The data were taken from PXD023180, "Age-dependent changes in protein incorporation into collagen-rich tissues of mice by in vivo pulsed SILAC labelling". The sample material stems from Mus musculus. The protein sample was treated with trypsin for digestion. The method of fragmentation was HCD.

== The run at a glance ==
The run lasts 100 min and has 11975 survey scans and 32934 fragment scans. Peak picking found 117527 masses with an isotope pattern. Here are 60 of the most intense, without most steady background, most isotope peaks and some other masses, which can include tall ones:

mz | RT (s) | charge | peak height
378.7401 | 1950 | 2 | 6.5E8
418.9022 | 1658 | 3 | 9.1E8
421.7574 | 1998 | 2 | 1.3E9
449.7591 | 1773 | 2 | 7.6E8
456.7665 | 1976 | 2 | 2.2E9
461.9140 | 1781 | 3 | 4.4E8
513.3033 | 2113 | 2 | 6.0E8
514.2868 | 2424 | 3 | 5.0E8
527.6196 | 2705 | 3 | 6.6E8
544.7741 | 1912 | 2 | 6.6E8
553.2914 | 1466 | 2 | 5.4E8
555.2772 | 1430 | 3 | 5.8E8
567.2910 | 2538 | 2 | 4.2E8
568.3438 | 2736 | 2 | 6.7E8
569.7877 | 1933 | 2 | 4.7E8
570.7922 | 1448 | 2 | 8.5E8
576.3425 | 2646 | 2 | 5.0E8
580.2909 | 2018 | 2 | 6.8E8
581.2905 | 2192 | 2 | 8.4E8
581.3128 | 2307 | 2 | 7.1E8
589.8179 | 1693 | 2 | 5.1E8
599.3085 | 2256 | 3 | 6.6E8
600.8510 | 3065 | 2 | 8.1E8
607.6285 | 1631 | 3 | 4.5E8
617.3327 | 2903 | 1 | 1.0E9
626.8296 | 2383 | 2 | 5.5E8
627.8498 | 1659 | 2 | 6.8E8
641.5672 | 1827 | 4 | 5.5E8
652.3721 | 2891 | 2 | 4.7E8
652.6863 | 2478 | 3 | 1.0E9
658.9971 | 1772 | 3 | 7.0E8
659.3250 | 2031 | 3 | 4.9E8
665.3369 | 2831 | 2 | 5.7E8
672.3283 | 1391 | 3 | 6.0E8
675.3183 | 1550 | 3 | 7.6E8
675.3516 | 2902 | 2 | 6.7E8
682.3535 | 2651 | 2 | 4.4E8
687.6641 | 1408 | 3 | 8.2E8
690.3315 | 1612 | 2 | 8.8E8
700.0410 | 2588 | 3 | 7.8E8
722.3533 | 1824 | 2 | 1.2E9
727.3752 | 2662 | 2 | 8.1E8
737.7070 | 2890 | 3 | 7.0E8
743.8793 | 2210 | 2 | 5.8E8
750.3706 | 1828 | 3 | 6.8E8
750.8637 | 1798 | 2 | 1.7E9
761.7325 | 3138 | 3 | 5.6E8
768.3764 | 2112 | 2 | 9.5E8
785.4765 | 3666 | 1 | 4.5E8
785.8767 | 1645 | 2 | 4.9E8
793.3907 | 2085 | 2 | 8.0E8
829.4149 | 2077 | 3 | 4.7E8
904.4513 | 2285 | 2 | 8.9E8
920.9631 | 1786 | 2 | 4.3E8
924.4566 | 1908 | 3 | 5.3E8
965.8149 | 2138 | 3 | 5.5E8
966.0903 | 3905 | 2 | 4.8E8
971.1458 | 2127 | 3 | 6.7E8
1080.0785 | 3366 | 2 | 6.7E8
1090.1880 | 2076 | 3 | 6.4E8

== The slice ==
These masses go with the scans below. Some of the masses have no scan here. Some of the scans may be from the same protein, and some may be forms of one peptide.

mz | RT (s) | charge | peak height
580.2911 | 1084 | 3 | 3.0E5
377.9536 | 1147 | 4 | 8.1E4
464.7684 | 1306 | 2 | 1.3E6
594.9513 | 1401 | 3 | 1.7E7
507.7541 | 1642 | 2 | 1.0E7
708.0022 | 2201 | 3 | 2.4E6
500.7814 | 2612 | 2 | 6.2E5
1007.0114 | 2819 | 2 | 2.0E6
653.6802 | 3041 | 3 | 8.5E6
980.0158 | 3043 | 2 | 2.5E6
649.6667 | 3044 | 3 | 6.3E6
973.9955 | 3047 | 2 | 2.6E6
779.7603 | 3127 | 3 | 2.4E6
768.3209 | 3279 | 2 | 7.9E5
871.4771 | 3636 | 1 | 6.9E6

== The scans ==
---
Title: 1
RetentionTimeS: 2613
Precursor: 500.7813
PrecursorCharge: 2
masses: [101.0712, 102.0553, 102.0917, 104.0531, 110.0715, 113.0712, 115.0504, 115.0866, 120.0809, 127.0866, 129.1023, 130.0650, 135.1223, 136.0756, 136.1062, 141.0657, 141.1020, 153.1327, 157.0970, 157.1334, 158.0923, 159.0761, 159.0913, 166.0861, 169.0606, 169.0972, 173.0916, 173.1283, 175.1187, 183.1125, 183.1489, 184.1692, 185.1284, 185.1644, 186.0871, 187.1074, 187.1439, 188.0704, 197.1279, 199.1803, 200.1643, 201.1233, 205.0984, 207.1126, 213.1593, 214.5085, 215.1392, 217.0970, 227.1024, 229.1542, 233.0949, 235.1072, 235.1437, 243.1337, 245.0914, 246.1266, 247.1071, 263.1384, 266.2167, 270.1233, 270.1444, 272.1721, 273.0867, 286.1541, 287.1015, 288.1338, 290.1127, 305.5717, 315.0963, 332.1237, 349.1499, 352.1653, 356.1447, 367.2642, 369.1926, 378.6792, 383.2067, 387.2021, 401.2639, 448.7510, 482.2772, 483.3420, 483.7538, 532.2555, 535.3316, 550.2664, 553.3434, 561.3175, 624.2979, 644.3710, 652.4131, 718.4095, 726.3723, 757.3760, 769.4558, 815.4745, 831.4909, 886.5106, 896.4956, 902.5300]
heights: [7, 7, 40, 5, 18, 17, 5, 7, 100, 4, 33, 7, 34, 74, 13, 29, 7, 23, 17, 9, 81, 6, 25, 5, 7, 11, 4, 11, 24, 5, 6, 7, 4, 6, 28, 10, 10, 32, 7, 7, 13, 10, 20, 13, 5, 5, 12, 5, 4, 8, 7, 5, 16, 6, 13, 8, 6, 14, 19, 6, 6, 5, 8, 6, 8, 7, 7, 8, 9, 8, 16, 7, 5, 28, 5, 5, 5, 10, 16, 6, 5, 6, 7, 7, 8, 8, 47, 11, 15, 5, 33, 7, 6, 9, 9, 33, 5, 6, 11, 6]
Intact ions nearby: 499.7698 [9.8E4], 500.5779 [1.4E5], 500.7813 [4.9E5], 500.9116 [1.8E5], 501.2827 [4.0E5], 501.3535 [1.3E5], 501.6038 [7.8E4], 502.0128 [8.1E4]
Candidates, best first:
* NAYVWTLK(+6.02): 0.99
Source protein: Actin-related protein 2/3 complex subunit 1B (Arpc1b, Q9WV32)
Ion assignments:
m/z 158.0923: a2
m/z 136.0756: imm(Y)
m/z 553.3434: y4
m/z 135.1223: y1-18
m/z 815.4745: y6
m/z 652.4131: y5
m/z 367.2642: y3
m/z 186.0871: b2
m/z 159.0913: imm(W)
m/z 153.1327: y1
m/z 266.2167: y2
m/z 349.1499: b3
m/z 136.1062: y1-17
m/z 387.2021: int VWT
m/z 535.3316: y4-18
m/z 332.1237: b3-17
m/z 550.2664: int YVWT
m/z 169.0606: b2-17
m/z 886.5106: y7
m/z 369.1926: int VWT-18

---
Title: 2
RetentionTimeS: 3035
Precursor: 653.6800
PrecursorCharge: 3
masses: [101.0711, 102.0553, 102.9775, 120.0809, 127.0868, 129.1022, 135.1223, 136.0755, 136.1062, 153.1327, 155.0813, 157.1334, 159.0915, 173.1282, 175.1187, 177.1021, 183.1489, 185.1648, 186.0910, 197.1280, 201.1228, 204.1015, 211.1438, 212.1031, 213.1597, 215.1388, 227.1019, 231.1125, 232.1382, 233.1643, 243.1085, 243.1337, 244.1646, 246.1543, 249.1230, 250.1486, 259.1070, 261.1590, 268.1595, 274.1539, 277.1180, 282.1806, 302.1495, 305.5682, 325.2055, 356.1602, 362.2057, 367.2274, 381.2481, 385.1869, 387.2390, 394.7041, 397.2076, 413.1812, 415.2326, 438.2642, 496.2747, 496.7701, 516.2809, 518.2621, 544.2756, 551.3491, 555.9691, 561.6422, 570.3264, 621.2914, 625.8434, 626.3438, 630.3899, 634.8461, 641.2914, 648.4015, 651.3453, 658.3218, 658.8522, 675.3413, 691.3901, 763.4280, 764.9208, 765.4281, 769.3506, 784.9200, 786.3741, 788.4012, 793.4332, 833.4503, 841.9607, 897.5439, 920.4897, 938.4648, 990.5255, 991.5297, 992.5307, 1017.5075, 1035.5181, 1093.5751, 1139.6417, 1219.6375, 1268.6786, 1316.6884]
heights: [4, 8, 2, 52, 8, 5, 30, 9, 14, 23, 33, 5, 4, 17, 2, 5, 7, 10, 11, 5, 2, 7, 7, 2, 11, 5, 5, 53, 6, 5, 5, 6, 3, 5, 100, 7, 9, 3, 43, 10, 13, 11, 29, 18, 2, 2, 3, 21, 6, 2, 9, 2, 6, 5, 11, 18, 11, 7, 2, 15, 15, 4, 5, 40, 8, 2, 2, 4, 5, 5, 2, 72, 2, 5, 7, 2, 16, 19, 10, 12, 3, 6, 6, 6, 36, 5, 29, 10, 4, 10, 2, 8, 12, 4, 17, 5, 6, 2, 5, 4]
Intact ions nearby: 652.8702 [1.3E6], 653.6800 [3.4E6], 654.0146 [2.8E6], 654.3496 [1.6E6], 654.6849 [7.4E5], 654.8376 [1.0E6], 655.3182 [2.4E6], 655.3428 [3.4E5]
Candidates, best first:
* EFPGFLENQK(+6.02)DPLAVDK(+6.02): 0.99
Source protein: Protein S100-A10 (S100a10, P08207)
Ion assignments:
m/z 249.1230: a2
m/z 648.4015: y6
m/z 120.0809: imm(F)
m/z 268.1595: y2
m/z 561.6422: y15^3
m/z 793.4332: y14^2
m/z 155.0813: int PG
m/z 135.1223: y1-18
m/z 302.1495: int FPG
m/z 841.9607: y15^2
m/z 153.1327: y1
m/z 367.2274: y3
m/z 763.4280: y7
m/z 438.2642: y4
m/z 691.3901: y12^2
m/z 544.2756: int PGFLE
m/z 136.1062: y1-17
m/z 277.1180: b2
m/z 765.4281: y13^2 13C
m/z 496.2747: int PLAVD
m/z 415.2326: int PGFL
m/z 282.1806: int PLA
m/z 897.5439: y8
m/z 764.9208: y13^2
m/z 259.1070: b2-18
m/z 102.0553: a1
m/z 570.3264: y10^2
m/z 127.0868: int PG-28
m/z 211.1438: int PL
m/z 250.1486: y2-18
m/z 183.1489: int PL-28
m/z 243.1337: int LE
m/z 397.2076: int DPLA
m/z 784.9200: y14-17^2
m/z 1139.6417: y10
m/z 381.2481: int PLAV
m/z 634.8461: y11^2
m/z 215.1388: int LE-28
m/z 658.3218: int PGFLEN
m/z 413.1812: b4-18
m/z 233.1643: int FL-28
m/z 243.1085: int NQ
m/z 1268.6786: y11
m/z 833.4503: y15-17^2
m/z 630.3899: y6-18
m/z 551.3491: y5
m/z 101.0711: imm(Q)
m/z 261.1590: int FL
m/z 356.1602: b3-18
m/z 625.8434: y11-18^2

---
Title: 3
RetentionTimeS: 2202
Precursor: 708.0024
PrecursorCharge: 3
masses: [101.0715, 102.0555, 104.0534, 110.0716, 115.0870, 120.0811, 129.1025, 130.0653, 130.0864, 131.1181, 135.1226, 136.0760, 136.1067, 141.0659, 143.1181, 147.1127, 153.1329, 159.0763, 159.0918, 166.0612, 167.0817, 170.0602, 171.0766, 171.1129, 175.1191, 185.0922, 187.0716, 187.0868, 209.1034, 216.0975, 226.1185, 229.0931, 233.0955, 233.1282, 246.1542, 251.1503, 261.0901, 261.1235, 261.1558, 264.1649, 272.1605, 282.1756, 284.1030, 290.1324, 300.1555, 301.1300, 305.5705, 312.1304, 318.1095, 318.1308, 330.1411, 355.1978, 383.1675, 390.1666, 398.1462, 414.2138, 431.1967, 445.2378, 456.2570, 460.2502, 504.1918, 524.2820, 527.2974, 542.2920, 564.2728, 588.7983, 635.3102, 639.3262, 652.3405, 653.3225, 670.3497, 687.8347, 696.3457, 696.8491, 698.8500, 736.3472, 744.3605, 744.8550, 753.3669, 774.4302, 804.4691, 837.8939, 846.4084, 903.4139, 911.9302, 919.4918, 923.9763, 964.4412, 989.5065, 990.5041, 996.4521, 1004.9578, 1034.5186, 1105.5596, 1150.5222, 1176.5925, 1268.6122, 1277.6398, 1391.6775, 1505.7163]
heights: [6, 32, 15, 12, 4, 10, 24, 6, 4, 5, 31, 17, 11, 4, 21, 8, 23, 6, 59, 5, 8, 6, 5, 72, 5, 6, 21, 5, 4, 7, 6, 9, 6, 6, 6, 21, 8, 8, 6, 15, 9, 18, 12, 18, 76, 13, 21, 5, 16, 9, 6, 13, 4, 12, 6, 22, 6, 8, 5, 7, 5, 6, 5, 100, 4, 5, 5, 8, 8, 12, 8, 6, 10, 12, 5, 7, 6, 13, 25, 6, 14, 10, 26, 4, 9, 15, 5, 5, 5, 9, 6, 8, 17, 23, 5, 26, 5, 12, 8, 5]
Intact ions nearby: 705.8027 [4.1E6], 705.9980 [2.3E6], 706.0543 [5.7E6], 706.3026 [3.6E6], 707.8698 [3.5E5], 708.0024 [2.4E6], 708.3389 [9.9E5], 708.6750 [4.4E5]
Candidates, best first:
* LGEMWNNTAADDK(+6.02)QPYEK(+6.02): 0.99
Source protein: High mobility group protein B1 (Hmgb1, P63158)
Ion assignments:
m/z 542.2920: y4
m/z 300.1555: b3
m/z 171.1129: b2
m/z 159.0918: imm(W)
m/z 102.0555: imm(E)
m/z 135.1226: y1-18
m/z 846.4084: y14^2
m/z 1176.5925: y10
m/z 753.3669: y13^2
m/z 1105.5596: y9
m/z 153.1329: y1
m/z 143.1181: a2
m/z 187.0716: int GE
m/z 282.1756: y2
m/z 1034.5186: y8
m/z 136.0760: imm(Y)
m/z 318.1095: int GEM
m/z 919.4918: y7
m/z 264.1649: y2-18
m/z 104.0534: imm(M)
m/z 804.4691: y6
m/z 744.8550: y13-17^2
m/z 301.1300: int WN
m/z 696.8491: y12^2 13C
m/z 390.1666: int PYE
m/z 653.3225: y5-17
m/z 1277.6398: y11
m/z 136.1067: y1-17
m/z 696.3457: y12^2
m/z 837.8939: y14-17^2
m/z 911.9302: y15^2
m/z 229.0931: int NN
m/z 272.1605: a3
m/z 1391.6775: y12
m/z 639.3262: y11^2
m/z 261.1235: int PY
m/z 652.3405: y5-18
m/z 445.2378: y3
m/z 261.0901: int EM
m/z 670.3497: y5
m/z 1004.9578: y17^2
m/z 460.2502: y7^2
m/z 216.0975: int NT
m/z 687.8347: y12-17^2
m/z 996.4521: y17-17^2
m/z 159.0763: int GE-28
m/z 233.1282: int PY-28
m/z 101.0715: imm(Q)
m/z 233.0955: int EM-28
m/z 744.3605: y13-18^2
m/z 226.1185: int QP
m/z 524.2820: y4-18
m/z 330.1411: int NNT
m/z 431.1967: b4
m/z 312.1304: int NNT-18
m/z 1505.7163: y13
m/z 504.1918: int GEMW
m/z 588.7983: y10^2
m/z 903.4139: y15-17^2

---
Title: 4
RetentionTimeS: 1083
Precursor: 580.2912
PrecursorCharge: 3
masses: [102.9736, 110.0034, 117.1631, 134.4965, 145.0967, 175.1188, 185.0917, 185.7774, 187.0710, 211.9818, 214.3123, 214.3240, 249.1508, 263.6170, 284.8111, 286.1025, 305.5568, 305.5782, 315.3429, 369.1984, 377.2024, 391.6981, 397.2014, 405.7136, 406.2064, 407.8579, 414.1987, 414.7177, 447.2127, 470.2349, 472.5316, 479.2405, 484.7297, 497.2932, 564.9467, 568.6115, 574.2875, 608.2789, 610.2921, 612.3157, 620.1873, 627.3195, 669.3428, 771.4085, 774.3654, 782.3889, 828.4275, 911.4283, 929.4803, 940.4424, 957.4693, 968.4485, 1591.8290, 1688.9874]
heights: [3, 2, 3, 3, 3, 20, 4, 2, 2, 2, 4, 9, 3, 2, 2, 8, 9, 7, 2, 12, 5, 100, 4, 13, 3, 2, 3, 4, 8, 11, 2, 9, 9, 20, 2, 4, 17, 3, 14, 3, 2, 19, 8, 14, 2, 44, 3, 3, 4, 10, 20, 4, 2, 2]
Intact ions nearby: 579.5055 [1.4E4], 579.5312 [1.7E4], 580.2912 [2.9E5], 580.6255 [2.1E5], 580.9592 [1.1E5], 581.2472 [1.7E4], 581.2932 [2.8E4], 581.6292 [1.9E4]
Candidates, best first: unassigned

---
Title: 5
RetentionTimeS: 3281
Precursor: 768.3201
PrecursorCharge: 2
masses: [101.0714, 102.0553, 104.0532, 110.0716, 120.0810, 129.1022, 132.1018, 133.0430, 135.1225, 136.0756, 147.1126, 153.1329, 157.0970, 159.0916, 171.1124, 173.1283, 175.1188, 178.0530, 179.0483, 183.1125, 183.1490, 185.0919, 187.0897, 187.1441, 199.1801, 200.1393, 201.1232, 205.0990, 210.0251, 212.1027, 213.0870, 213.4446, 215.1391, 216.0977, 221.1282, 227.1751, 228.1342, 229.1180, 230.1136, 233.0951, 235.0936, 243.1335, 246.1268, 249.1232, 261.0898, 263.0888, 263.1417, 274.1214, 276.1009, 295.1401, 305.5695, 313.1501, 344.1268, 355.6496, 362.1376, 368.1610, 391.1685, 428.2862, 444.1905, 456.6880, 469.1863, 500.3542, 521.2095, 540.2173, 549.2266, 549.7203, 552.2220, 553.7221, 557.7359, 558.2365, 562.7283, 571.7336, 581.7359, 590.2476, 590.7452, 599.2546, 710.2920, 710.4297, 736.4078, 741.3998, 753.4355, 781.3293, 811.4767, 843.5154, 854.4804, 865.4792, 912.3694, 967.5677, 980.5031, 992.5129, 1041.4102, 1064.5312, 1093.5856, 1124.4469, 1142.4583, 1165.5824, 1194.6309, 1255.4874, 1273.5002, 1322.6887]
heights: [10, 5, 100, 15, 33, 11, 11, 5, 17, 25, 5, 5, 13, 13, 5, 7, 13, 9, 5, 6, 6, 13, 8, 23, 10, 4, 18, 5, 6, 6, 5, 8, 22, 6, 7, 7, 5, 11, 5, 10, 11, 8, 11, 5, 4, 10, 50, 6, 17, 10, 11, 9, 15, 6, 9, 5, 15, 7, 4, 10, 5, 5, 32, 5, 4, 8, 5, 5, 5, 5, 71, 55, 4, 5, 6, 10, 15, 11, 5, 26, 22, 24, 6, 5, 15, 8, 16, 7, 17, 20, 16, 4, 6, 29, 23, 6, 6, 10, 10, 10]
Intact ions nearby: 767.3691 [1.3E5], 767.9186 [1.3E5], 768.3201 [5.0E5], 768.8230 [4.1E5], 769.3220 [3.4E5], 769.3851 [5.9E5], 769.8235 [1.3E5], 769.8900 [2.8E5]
Candidates, best first:
* PSQMEHAMETMML: 0.99
Source protein: Protein S100-A10 (S100a10, P08207)
Ion assignments:
m/z 104.0532: imm(M)
m/z 562.7283: b10-18^2
m/z 571.7336: b10^2
m/z 263.1417: y2
m/z 521.2095: b9^2
m/z 1124.4469: b10-18
m/z 781.3293: b7
m/z 1142.4583: b10
m/z 1041.4102: b9
m/z 912.3694: b8
m/z 710.2920: b6
m/z 110.0716: imm(H)
m/z 391.1685: b7^2
m/z 344.1268: int MET-18
m/z 185.0919: b2
m/z 157.0970: a2
m/z 235.0936: int MM-28
m/z 132.1018: y1
m/z 1273.5002: b11
m/z 233.0951: int TM
m/z 101.0714: imm(Q)
m/z 456.6880: b8^2
m/z 263.0888: int MM
m/z 1255.4874: b11-18
m/z 295.1401: b3-18
m/z 362.1376: int MET
m/z 313.1501: b3
m/z 216.0977: int SQ
m/z 355.6496: b6^2
m/z 102.0553: imm(E)
m/z 469.1863: int MEHA
m/z 205.0990: int TM-28
m/z 444.1905: b4
m/z 261.0898: int ME

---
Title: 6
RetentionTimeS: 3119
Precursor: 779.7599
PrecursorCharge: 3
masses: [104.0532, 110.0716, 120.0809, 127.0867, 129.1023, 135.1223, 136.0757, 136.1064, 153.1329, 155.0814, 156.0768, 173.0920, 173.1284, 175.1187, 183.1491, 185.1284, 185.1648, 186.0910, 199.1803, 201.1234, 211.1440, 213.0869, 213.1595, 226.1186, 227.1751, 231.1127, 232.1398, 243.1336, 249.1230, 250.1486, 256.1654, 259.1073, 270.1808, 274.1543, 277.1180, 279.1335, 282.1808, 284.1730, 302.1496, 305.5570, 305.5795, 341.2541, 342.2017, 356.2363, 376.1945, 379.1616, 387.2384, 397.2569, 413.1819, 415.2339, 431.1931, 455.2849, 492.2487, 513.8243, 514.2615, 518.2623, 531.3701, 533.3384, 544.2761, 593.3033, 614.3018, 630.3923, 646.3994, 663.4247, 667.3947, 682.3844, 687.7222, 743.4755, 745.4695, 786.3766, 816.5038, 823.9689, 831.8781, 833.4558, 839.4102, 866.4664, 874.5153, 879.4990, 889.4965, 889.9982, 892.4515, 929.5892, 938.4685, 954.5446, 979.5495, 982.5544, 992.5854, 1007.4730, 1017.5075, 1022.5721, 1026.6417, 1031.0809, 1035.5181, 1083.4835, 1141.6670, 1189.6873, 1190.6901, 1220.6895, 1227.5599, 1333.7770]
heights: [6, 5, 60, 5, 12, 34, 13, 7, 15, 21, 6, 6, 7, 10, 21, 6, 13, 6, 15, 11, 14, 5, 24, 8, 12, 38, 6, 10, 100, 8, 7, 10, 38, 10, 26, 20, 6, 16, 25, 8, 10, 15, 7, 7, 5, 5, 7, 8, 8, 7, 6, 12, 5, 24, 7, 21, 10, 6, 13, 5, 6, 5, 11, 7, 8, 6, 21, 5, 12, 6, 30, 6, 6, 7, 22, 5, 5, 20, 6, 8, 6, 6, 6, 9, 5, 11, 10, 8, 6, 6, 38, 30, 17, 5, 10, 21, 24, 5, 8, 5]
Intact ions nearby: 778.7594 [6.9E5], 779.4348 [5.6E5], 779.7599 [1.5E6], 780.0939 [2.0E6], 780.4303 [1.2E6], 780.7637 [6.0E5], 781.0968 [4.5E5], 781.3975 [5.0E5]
Against scan 2, the neutral mass is about 378.24 Da heavier. The peaks in common include that scan's b2 and y1. Shifted by that mass: that scan's y2 to 646.3994 (y5 here), y3 to 745.4695 (y6 here), y4 to 816.5038 (y7 here), y5 to 929.5892 (y8 here), y6 to 1026.6417 (y9 here).
Candidates, best first:
* EFPGFLENQK(+6.02)DPLAVDK(+6.02)IMK(+6.02): 0.99
Source protein: Protein S100-A10 (S100a10, P08207)
Ion assignments:
m/z 249.1230: a2
m/z 120.0809: imm(F)
m/z 1026.6417: y9
m/z 135.1223: y1-18
m/z 816.5038: y7
m/z 1031.0809: y18^2
m/z 277.1180: b2
m/z 302.1496: int FPG
m/z 513.8243: y9^2
m/z 687.7222: y18^3
m/z 284.1730: y2
m/z 153.1329: y1
m/z 544.2761: int PGFLE
m/z 745.4695: y6
m/z 646.3994: y5
m/z 982.5544: y17^2
m/z 531.3701: y4
m/z 1141.6670: y10
m/z 259.1073: b2-18
m/z 397.2569: y3
m/z 413.1819: b4-18
m/z 136.1064: y1-17
m/z 415.2339: int PGFL
m/z 929.5892: y8
m/z 282.1808: int PLA
m/z 431.1931: b4
m/z 1022.5721: y18-17^2
m/z 823.9689: y14^2
m/z 104.0532: imm(M)
m/z 630.3923: int PLAVDK(+6.02)
m/z 492.2487: int NQK(+6.02)D

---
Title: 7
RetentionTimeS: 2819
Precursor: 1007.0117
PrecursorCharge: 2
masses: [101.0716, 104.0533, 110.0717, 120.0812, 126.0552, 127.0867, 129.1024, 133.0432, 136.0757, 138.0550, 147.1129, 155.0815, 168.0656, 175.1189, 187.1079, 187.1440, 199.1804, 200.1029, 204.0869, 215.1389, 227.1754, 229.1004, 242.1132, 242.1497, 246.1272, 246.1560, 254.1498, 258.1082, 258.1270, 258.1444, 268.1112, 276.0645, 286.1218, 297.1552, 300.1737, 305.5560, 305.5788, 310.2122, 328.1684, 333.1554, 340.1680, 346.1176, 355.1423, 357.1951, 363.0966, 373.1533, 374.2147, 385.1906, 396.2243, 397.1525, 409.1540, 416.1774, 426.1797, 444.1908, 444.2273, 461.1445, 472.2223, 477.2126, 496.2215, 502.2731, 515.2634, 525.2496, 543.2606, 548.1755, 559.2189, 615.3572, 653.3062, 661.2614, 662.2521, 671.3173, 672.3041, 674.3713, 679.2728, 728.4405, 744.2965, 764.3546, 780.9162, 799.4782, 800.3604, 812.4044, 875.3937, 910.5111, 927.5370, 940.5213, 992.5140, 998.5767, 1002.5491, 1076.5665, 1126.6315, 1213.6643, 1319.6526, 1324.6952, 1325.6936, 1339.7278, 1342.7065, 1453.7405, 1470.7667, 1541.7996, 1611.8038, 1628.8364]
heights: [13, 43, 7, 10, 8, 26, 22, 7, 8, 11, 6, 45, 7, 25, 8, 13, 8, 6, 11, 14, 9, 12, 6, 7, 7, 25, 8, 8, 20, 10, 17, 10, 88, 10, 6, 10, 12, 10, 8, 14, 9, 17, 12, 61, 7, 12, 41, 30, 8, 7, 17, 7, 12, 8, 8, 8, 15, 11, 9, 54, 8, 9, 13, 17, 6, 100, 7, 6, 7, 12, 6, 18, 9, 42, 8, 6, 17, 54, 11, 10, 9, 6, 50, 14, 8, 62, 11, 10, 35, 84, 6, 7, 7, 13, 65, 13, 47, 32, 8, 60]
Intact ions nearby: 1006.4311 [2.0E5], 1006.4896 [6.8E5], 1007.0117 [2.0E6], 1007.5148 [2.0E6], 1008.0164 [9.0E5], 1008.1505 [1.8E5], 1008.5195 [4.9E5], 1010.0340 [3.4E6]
Candidates, best first:
* GPMVSAQESQAQAILQQAR: 0.99
Source protein: Collagen alpha-1(V) chain (Col5a1, O88207)
Ion assignments:
m/z 615.3572: y5
m/z 286.1218: b3
m/z 1213.6643: y11
m/z 1342.7065: y12
m/z 998.5767: y9
m/z 357.1951: a4
m/z 1628.8364: y15
m/z 502.2731: y4
m/z 799.4782: y7
m/z 927.5370: y8
m/z 1470.7667: y13
m/z 155.0815: b2
m/z 104.0533: imm(M)
m/z 728.4405: y6
m/z 374.2147: y3
m/z 1126.6315: y10
m/z 1541.7996: y14
m/z 385.1906: b4
m/z 127.0867: a2
m/z 246.1560: y2
m/z 175.1189: y1
m/z 258.1270: a3
m/z 268.1112: b3-18
m/z 472.2223: b5
m/z 543.2606: b6
m/z 101.0716: imm(Q)
m/z 1453.7405: y13-17
m/z 671.3173: b7
m/z 229.1004: int PM
m/z 800.3604: b8
m/z 258.1444: int VSA
m/z 525.2496: b6-18
m/z 227.1754: int IL
m/z 444.2273: a5
m/z 258.1082: int QE
m/z 1611.8038: y15-17
m/z 199.1804: int IL-28
m/z 515.2634: a6
m/z 187.1079: int VS
m/z 328.1684: int PMV
m/z 242.1497: int LQ
m/z 1325.6936: y12-18 13C
m/z 416.1774: int SAQE
m/z 1324.6952: y12-18
m/z 653.3062: b7-18
m/z 200.1029: int AQ
m/z 910.5111: y8-17

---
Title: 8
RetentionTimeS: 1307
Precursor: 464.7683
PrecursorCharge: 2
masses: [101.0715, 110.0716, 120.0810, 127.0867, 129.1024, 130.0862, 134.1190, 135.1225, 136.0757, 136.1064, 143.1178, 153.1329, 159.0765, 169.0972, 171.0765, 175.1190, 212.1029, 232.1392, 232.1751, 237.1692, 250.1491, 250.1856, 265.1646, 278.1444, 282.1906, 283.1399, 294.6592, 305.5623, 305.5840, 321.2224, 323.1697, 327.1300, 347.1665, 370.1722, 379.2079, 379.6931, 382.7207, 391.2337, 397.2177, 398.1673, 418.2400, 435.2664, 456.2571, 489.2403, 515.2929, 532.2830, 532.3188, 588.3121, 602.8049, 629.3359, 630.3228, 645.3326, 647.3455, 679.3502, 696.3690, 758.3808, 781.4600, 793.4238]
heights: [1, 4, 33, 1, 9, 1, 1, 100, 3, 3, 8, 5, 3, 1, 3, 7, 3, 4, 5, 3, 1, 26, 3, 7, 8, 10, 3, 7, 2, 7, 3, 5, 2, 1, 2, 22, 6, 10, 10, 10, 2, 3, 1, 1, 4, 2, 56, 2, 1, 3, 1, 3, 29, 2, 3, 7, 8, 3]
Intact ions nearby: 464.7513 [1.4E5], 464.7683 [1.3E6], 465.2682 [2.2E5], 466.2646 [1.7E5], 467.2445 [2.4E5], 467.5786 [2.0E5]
Candidates, best first:
* FK(+6.02)DPNAPK(+6.02): 0.99
Source protein: High mobility group protein B1 (Hmgb1, P63158)
Ion assignments:
m/z 135.1225: y1-18
m/z 532.3188: y5
m/z 120.0810: imm(F)
m/z 647.3455: y6
m/z 250.1856: y2
m/z 398.1673: int DPNA
m/z 397.2177: b3
m/z 391.2337: y7^2
m/z 283.1399: int PNA
m/z 282.1906: b2
m/z 781.4600: y7
m/z 321.2224: y3
m/z 382.7207: y7-17^2
m/z 153.1329: y1
m/z 232.1751: y2-18
m/z 327.1300: int DPN
m/z 515.2929: y5-17
m/z 212.1029: int PN
m/z 265.1646: b2-17
m/z 435.2664: y4
m/z 629.3359: y6-18
m/z 136.1064: y1-17
m/z 379.2079: b3-18
m/z 418.2400: y4-17
m/z 679.3502: b6
m/z 169.0972: int AP
m/z 630.3228: y6-17
m/z 456.2571: precursor-17^2
m/z 250.1491: int K(+6.02)D

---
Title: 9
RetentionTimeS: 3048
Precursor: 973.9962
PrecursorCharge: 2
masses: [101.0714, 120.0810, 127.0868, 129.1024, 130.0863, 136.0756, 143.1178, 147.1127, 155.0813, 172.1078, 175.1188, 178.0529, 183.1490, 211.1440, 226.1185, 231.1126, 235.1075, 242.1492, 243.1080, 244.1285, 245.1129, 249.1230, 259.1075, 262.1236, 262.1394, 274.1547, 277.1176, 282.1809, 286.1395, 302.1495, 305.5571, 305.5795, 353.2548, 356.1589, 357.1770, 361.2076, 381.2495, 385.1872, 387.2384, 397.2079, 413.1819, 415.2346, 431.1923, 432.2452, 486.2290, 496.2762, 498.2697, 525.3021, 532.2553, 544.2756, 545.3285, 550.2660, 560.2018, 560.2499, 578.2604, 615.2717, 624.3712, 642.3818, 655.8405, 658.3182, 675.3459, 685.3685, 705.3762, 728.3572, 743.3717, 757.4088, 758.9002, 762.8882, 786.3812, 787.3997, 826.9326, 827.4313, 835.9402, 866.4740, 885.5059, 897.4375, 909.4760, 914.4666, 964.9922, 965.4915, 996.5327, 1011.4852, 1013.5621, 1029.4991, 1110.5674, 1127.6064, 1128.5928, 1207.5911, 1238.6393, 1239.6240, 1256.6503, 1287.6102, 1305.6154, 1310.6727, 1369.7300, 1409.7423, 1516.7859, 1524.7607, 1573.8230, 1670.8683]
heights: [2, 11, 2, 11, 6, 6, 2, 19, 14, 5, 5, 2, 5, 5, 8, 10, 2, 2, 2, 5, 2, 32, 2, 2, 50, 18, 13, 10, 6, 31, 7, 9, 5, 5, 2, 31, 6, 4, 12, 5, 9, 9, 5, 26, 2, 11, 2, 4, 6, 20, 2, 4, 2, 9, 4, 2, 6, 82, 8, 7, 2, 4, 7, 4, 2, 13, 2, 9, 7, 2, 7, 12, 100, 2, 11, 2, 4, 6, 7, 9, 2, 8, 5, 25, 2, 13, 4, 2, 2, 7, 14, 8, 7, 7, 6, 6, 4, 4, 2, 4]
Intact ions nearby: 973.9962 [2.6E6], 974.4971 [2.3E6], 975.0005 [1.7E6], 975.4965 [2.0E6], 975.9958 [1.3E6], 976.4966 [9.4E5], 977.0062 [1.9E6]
Against scan 2, this peptide measures about 12.04 Da lighter. Recurring here: scan 2's b2. Moved by the same mass, divided by the ion's charge: that scan's y8 to 885.5059, y10 to 1127.6064, y11 to 1256.6503, y12^2 to 685.3685, y13^2 to 758.9002.
Candidates, best first:
* EFPGFLENQKDPLAVDK: 0.99
Source protein: Protein S100-A10 (S100a10, P08207)
Ion assignments:
m/z 835.9402: y15^2
m/z 642.3818: y6
m/z 262.1394: y2
m/z 249.1230: a2
m/z 361.2076: y3
m/z 302.1495: int FPG
m/z 432.2452: y4
m/z 544.2756: int PGFLE
m/z 147.1127: y1
m/z 155.0813: int PG
m/z 1256.6503: y11
m/z 1127.6064: y10
m/z 277.1176: b2
m/z 757.4088: y7
m/z 827.4313: y15-17^2
m/z 120.0810: imm(F)
m/z 496.2762: int PLAVD
m/z 129.1024: y1-18
m/z 885.5059: y8
m/z 282.1809: int PLA
m/z 965.4915: precursor-17^2
m/z 560.2499: b5-18
m/z 413.1819: b4-18
m/z 415.2346: int PGFL
m/z 1287.6102: b11-18
m/z 1239.6240: y11-17
m/z 658.3182: int PGFLEN
m/z 964.9922: precursor-18^2
m/z 826.9326: y15-18^2
m/z 1305.6154: b11
m/z 286.1395: int AVD
m/z 130.0863: y1-17
m/z 1369.7300: y12
m/z 381.2495: int PLAV
m/z 624.3712: y6-18
m/z 397.2079: int DPLA
m/z 356.1589: b3-18
m/z 431.1923: b4
m/z 244.1285: y2-18
m/z 1013.5621: y9
m/z 211.1440: int PL
m/z 183.1490: int PL-28
m/z 578.2604: b5
m/z 685.3685: y12^2
m/z 1670.8683: y15
m/z 909.4760: y16^2
m/z 550.2660: a5
m/z 1516.7859: y13
m/z 545.3285: y5
m/z 1238.6393: y11-18
m/z 259.1075: b2-18
m/z 357.1770: int LEN
m/z 127.0868: int PG-28
m/z 1573.8230: y14
m/z 486.2290: int NQKD
m/z 243.1080: int NQ
m/z 996.5327: y9-17
m/z 245.1129: y2-17
m/z 101.0714: imm(Q)
m/z 758.9002: y13^2

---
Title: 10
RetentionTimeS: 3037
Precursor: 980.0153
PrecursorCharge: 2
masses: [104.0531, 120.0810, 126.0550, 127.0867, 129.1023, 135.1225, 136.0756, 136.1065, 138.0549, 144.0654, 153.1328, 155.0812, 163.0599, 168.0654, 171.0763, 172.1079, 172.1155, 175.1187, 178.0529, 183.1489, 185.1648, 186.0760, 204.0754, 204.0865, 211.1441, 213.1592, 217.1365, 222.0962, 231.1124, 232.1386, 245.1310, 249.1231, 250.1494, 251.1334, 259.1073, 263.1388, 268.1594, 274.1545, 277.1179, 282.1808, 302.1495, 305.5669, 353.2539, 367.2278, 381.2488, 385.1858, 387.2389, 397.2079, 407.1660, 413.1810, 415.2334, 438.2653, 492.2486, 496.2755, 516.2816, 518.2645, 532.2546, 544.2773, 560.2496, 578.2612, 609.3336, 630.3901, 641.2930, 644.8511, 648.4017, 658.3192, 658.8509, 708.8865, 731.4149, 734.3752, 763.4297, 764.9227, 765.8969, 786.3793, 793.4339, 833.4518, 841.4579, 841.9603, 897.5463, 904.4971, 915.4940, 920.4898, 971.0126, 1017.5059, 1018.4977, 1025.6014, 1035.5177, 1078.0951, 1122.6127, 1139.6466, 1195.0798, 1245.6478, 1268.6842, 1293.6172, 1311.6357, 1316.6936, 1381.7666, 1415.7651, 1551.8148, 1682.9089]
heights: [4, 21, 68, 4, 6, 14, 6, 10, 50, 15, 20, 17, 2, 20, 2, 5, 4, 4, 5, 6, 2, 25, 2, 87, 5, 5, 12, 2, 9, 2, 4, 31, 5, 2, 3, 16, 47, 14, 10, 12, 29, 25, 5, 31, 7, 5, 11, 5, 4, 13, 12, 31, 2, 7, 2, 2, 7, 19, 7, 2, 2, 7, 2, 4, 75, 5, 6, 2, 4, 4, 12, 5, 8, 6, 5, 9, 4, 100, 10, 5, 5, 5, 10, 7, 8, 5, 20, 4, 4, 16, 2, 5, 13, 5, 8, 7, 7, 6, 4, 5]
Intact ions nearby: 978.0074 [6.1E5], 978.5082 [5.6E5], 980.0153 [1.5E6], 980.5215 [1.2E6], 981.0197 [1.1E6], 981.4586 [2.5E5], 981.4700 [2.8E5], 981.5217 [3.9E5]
Same neutral mass as scan 2, at another charge and at about the same time. Recurring here: scan 2's y6, y7, y8, y10, y11, y13^2, y14^2 and y15^2.
Candidates, best first:
* EFPGFLENQK(+6.02)DPLAVDK(+6.02): 0.99
Source protein: Protein S100-A10 (S100a10, P08207)
Ion assignments:
m/z 841.9603: y15^2
m/z 648.4017: y6
m/z 268.1594: y2
m/z 249.1231: a2
m/z 438.2653: y4
m/z 367.2278: y3
m/z 302.1495: int FPG
m/z 120.0810: imm(F)
m/z 153.1328: y1
m/z 544.2773: int PGFLE
m/z 155.0812: int PG
m/z 1139.6466: y10
m/z 135.1225: y1-18
m/z 413.1810: b4-18
m/z 1268.6842: y11
m/z 415.2334: int PGFL
m/z 763.4297: y7
m/z 282.1808: int PLA
m/z 971.0126: precursor-18^2
m/z 136.1065: y1-17
m/z 897.5463: y8
m/z 277.1179: b2
m/z 833.4518: y15-17^2
m/z 1311.6357: b11
m/z 381.2488: int PLAV
m/z 496.2755: int PLAVD
m/z 560.2496: b5-18
m/z 630.3901: y6-18
m/z 1381.7666: y12
m/z 183.1489: int PL-28
m/z 915.4940: y16^2
m/z 764.9227: y13^2
m/z 658.3192: int PGFLEN
m/z 1293.6172: b11-18
m/z 211.1441: int PL
m/z 1682.9089: y15
m/z 250.1494: y2-18
m/z 793.4339: y14^2
m/z 1025.6014: y9
m/z 397.2079: int DPLA
m/z 1122.6127: y10-17
m/z 127.0867: int PG-28
m/z 259.1073: b2-18
m/z 578.2612: b5
m/z 251.1334: y2-17
m/z 492.2486: int NQK(+6.02)D

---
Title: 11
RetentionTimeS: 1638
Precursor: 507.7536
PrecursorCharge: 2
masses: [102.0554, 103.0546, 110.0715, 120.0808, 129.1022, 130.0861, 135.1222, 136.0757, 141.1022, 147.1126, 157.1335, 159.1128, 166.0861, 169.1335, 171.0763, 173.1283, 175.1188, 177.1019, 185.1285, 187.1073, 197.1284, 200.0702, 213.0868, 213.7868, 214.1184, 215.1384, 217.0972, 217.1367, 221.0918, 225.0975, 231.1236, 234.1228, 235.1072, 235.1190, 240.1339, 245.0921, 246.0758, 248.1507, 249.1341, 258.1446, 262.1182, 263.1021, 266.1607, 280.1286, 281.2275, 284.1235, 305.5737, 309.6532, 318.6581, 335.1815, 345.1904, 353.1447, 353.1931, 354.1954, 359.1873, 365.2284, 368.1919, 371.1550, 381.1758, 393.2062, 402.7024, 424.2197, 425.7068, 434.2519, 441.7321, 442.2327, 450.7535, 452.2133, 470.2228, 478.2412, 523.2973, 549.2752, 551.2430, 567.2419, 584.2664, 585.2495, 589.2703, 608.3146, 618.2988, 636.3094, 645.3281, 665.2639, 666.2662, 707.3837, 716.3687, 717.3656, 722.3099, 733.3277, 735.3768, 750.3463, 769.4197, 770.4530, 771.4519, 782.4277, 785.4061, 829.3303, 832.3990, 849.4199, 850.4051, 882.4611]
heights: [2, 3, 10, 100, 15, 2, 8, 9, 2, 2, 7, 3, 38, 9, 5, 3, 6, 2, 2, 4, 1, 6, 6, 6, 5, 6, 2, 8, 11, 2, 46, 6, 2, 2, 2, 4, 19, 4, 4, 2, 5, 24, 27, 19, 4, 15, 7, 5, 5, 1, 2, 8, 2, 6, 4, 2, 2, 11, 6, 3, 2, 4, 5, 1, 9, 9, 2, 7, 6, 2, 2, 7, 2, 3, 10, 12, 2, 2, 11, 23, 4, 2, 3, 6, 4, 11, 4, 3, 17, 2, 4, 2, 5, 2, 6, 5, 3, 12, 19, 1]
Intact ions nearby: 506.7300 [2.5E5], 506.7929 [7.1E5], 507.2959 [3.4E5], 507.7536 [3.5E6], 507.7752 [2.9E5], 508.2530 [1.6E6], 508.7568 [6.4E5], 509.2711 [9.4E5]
Candidates, best first:
* KHPDASVNF: 0.99
Source protein: High mobility group protein B1 (Hmgb1, P63158)
Ion assignments:
m/z 120.0808: imm(F)
m/z 166.0861: y1
m/z 266.1607: b2
m/z 263.1021: y2-17
m/z 636.3094: b6
m/z 280.1286: y2
m/z 735.3768: b7
m/z 284.1235: int PDA
m/z 849.4199: b8
m/z 717.3656: b7-18
m/z 618.2988: b6-18
m/z 371.1550: int PDAS
m/z 584.2664: int PDASVN
m/z 110.0715: imm(H)
m/z 549.2752: b5
m/z 213.0868: int PD
m/z 707.3837: a7
m/z 470.2228: int PDASV
m/z 214.1184: int VN
m/z 262.1182: y2-18
m/z 318.6581: b6^2
m/z 309.6532: b6-18^2
m/z 187.1073: int SV
m/z 249.1341: b2-17
m/z 248.1507: b2-18
m/z 359.1873: b7-18^2
m/z 832.3990: b8-17
m/z 159.1128: int SV-28
m/z 368.1919: b7^2
m/z 258.1446: int ASV
m/z 240.1339: int ASV-18
m/z 235.1190: int HP
m/z 608.3146: a6
m/z 478.2412: b4

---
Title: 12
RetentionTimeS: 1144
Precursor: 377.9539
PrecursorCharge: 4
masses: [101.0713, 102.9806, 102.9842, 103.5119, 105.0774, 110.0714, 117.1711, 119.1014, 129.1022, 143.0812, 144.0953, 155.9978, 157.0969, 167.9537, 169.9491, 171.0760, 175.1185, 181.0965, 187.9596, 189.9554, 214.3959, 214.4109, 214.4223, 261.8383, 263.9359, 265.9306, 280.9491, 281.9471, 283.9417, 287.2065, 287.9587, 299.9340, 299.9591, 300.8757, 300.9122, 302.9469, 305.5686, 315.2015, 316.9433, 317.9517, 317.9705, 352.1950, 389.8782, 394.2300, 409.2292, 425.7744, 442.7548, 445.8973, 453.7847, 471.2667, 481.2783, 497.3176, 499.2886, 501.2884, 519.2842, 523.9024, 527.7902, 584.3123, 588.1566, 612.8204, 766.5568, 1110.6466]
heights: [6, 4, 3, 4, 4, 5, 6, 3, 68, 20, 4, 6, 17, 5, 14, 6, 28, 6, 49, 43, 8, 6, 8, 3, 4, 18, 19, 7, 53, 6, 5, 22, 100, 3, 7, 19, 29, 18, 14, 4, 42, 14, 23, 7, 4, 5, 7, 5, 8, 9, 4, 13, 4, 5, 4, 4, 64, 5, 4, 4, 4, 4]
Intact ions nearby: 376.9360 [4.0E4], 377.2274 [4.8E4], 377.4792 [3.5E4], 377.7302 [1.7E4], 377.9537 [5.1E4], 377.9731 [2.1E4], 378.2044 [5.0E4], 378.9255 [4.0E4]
Candidates, best first:
* GVQGP(+15.99)P(+15.99)GPTGKP(+15.99)GRR: 0.75
* none of these: 0.25
Source protein: Collagen alpha-1(V) chain (Col5a1, O88207), if the peptide is right
Ion assignments:
m/z 129.1022: a2
m/z 527.7902: y10^2
m/z 175.1185: y1
m/z 389.8782: y11^3
m/z 157.0969: b2
m/z 352.1950: y10^3
m/z 471.2667: y9^2
m/z 442.7548: y8^2
m/z 394.2300: y7^2
m/z 101.0713: imm(Q)
m/z 501.2884: y4
m/z 584.3123: y11^2
m/z 612.8204: y12^2

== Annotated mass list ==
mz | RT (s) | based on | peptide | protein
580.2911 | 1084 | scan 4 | no label | -
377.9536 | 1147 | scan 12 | GVQGP(+15.99)P(+15.99)GPTGKP(+15.99)GRR (uncertain) | Col5a1, if the peptide is right
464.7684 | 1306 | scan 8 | FK(+6.02)DPNAPK(+6.02) | Hmgb1
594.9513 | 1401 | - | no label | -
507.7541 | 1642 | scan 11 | KHPDASVNF | Hmgb1
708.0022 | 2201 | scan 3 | LGEMWNNTAADDK(+6.02)QPYEK(+6.02) | Hmgb1
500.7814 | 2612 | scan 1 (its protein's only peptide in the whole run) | NAYVWTLK(+6.02) | Arpc1b (rests on one peptide)
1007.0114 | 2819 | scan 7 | GPMVSAQESQAQAILQQAR | Col5a1
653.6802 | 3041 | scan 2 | EFPGFLENQK(+6.02)DPLAVDK(+6.02) | S100a10
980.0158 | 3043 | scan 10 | EFPGFLENQK(+6.02)DPLAVDK(+6.02) | S100a10
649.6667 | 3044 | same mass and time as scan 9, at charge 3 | EFPGFLENQKDPLAVDK | S100a10
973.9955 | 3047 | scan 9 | EFPGFLENQKDPLAVDK | S100a10
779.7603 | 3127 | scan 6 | EFPGFLENQK(+6.02)DPLAVDK(+6.02)IMK(+6.02) | S100a10
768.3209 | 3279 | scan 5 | PSQMEHAMETMML | S100a10
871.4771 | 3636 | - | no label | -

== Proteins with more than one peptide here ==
- Scans 2, 5, 6, 9 and 10: 3 peptides of Protein S100-A10 (S100a10, P08207). These scans cover residues 2-14 and 38-57 of its 97 residues.
- Scans 3, 8 and 11: 3 peptides of High mobility group protein B1 (Hmgb1, P63158). These scans cover residues 30-38, 89-96 and 129-146 of its 215 residues.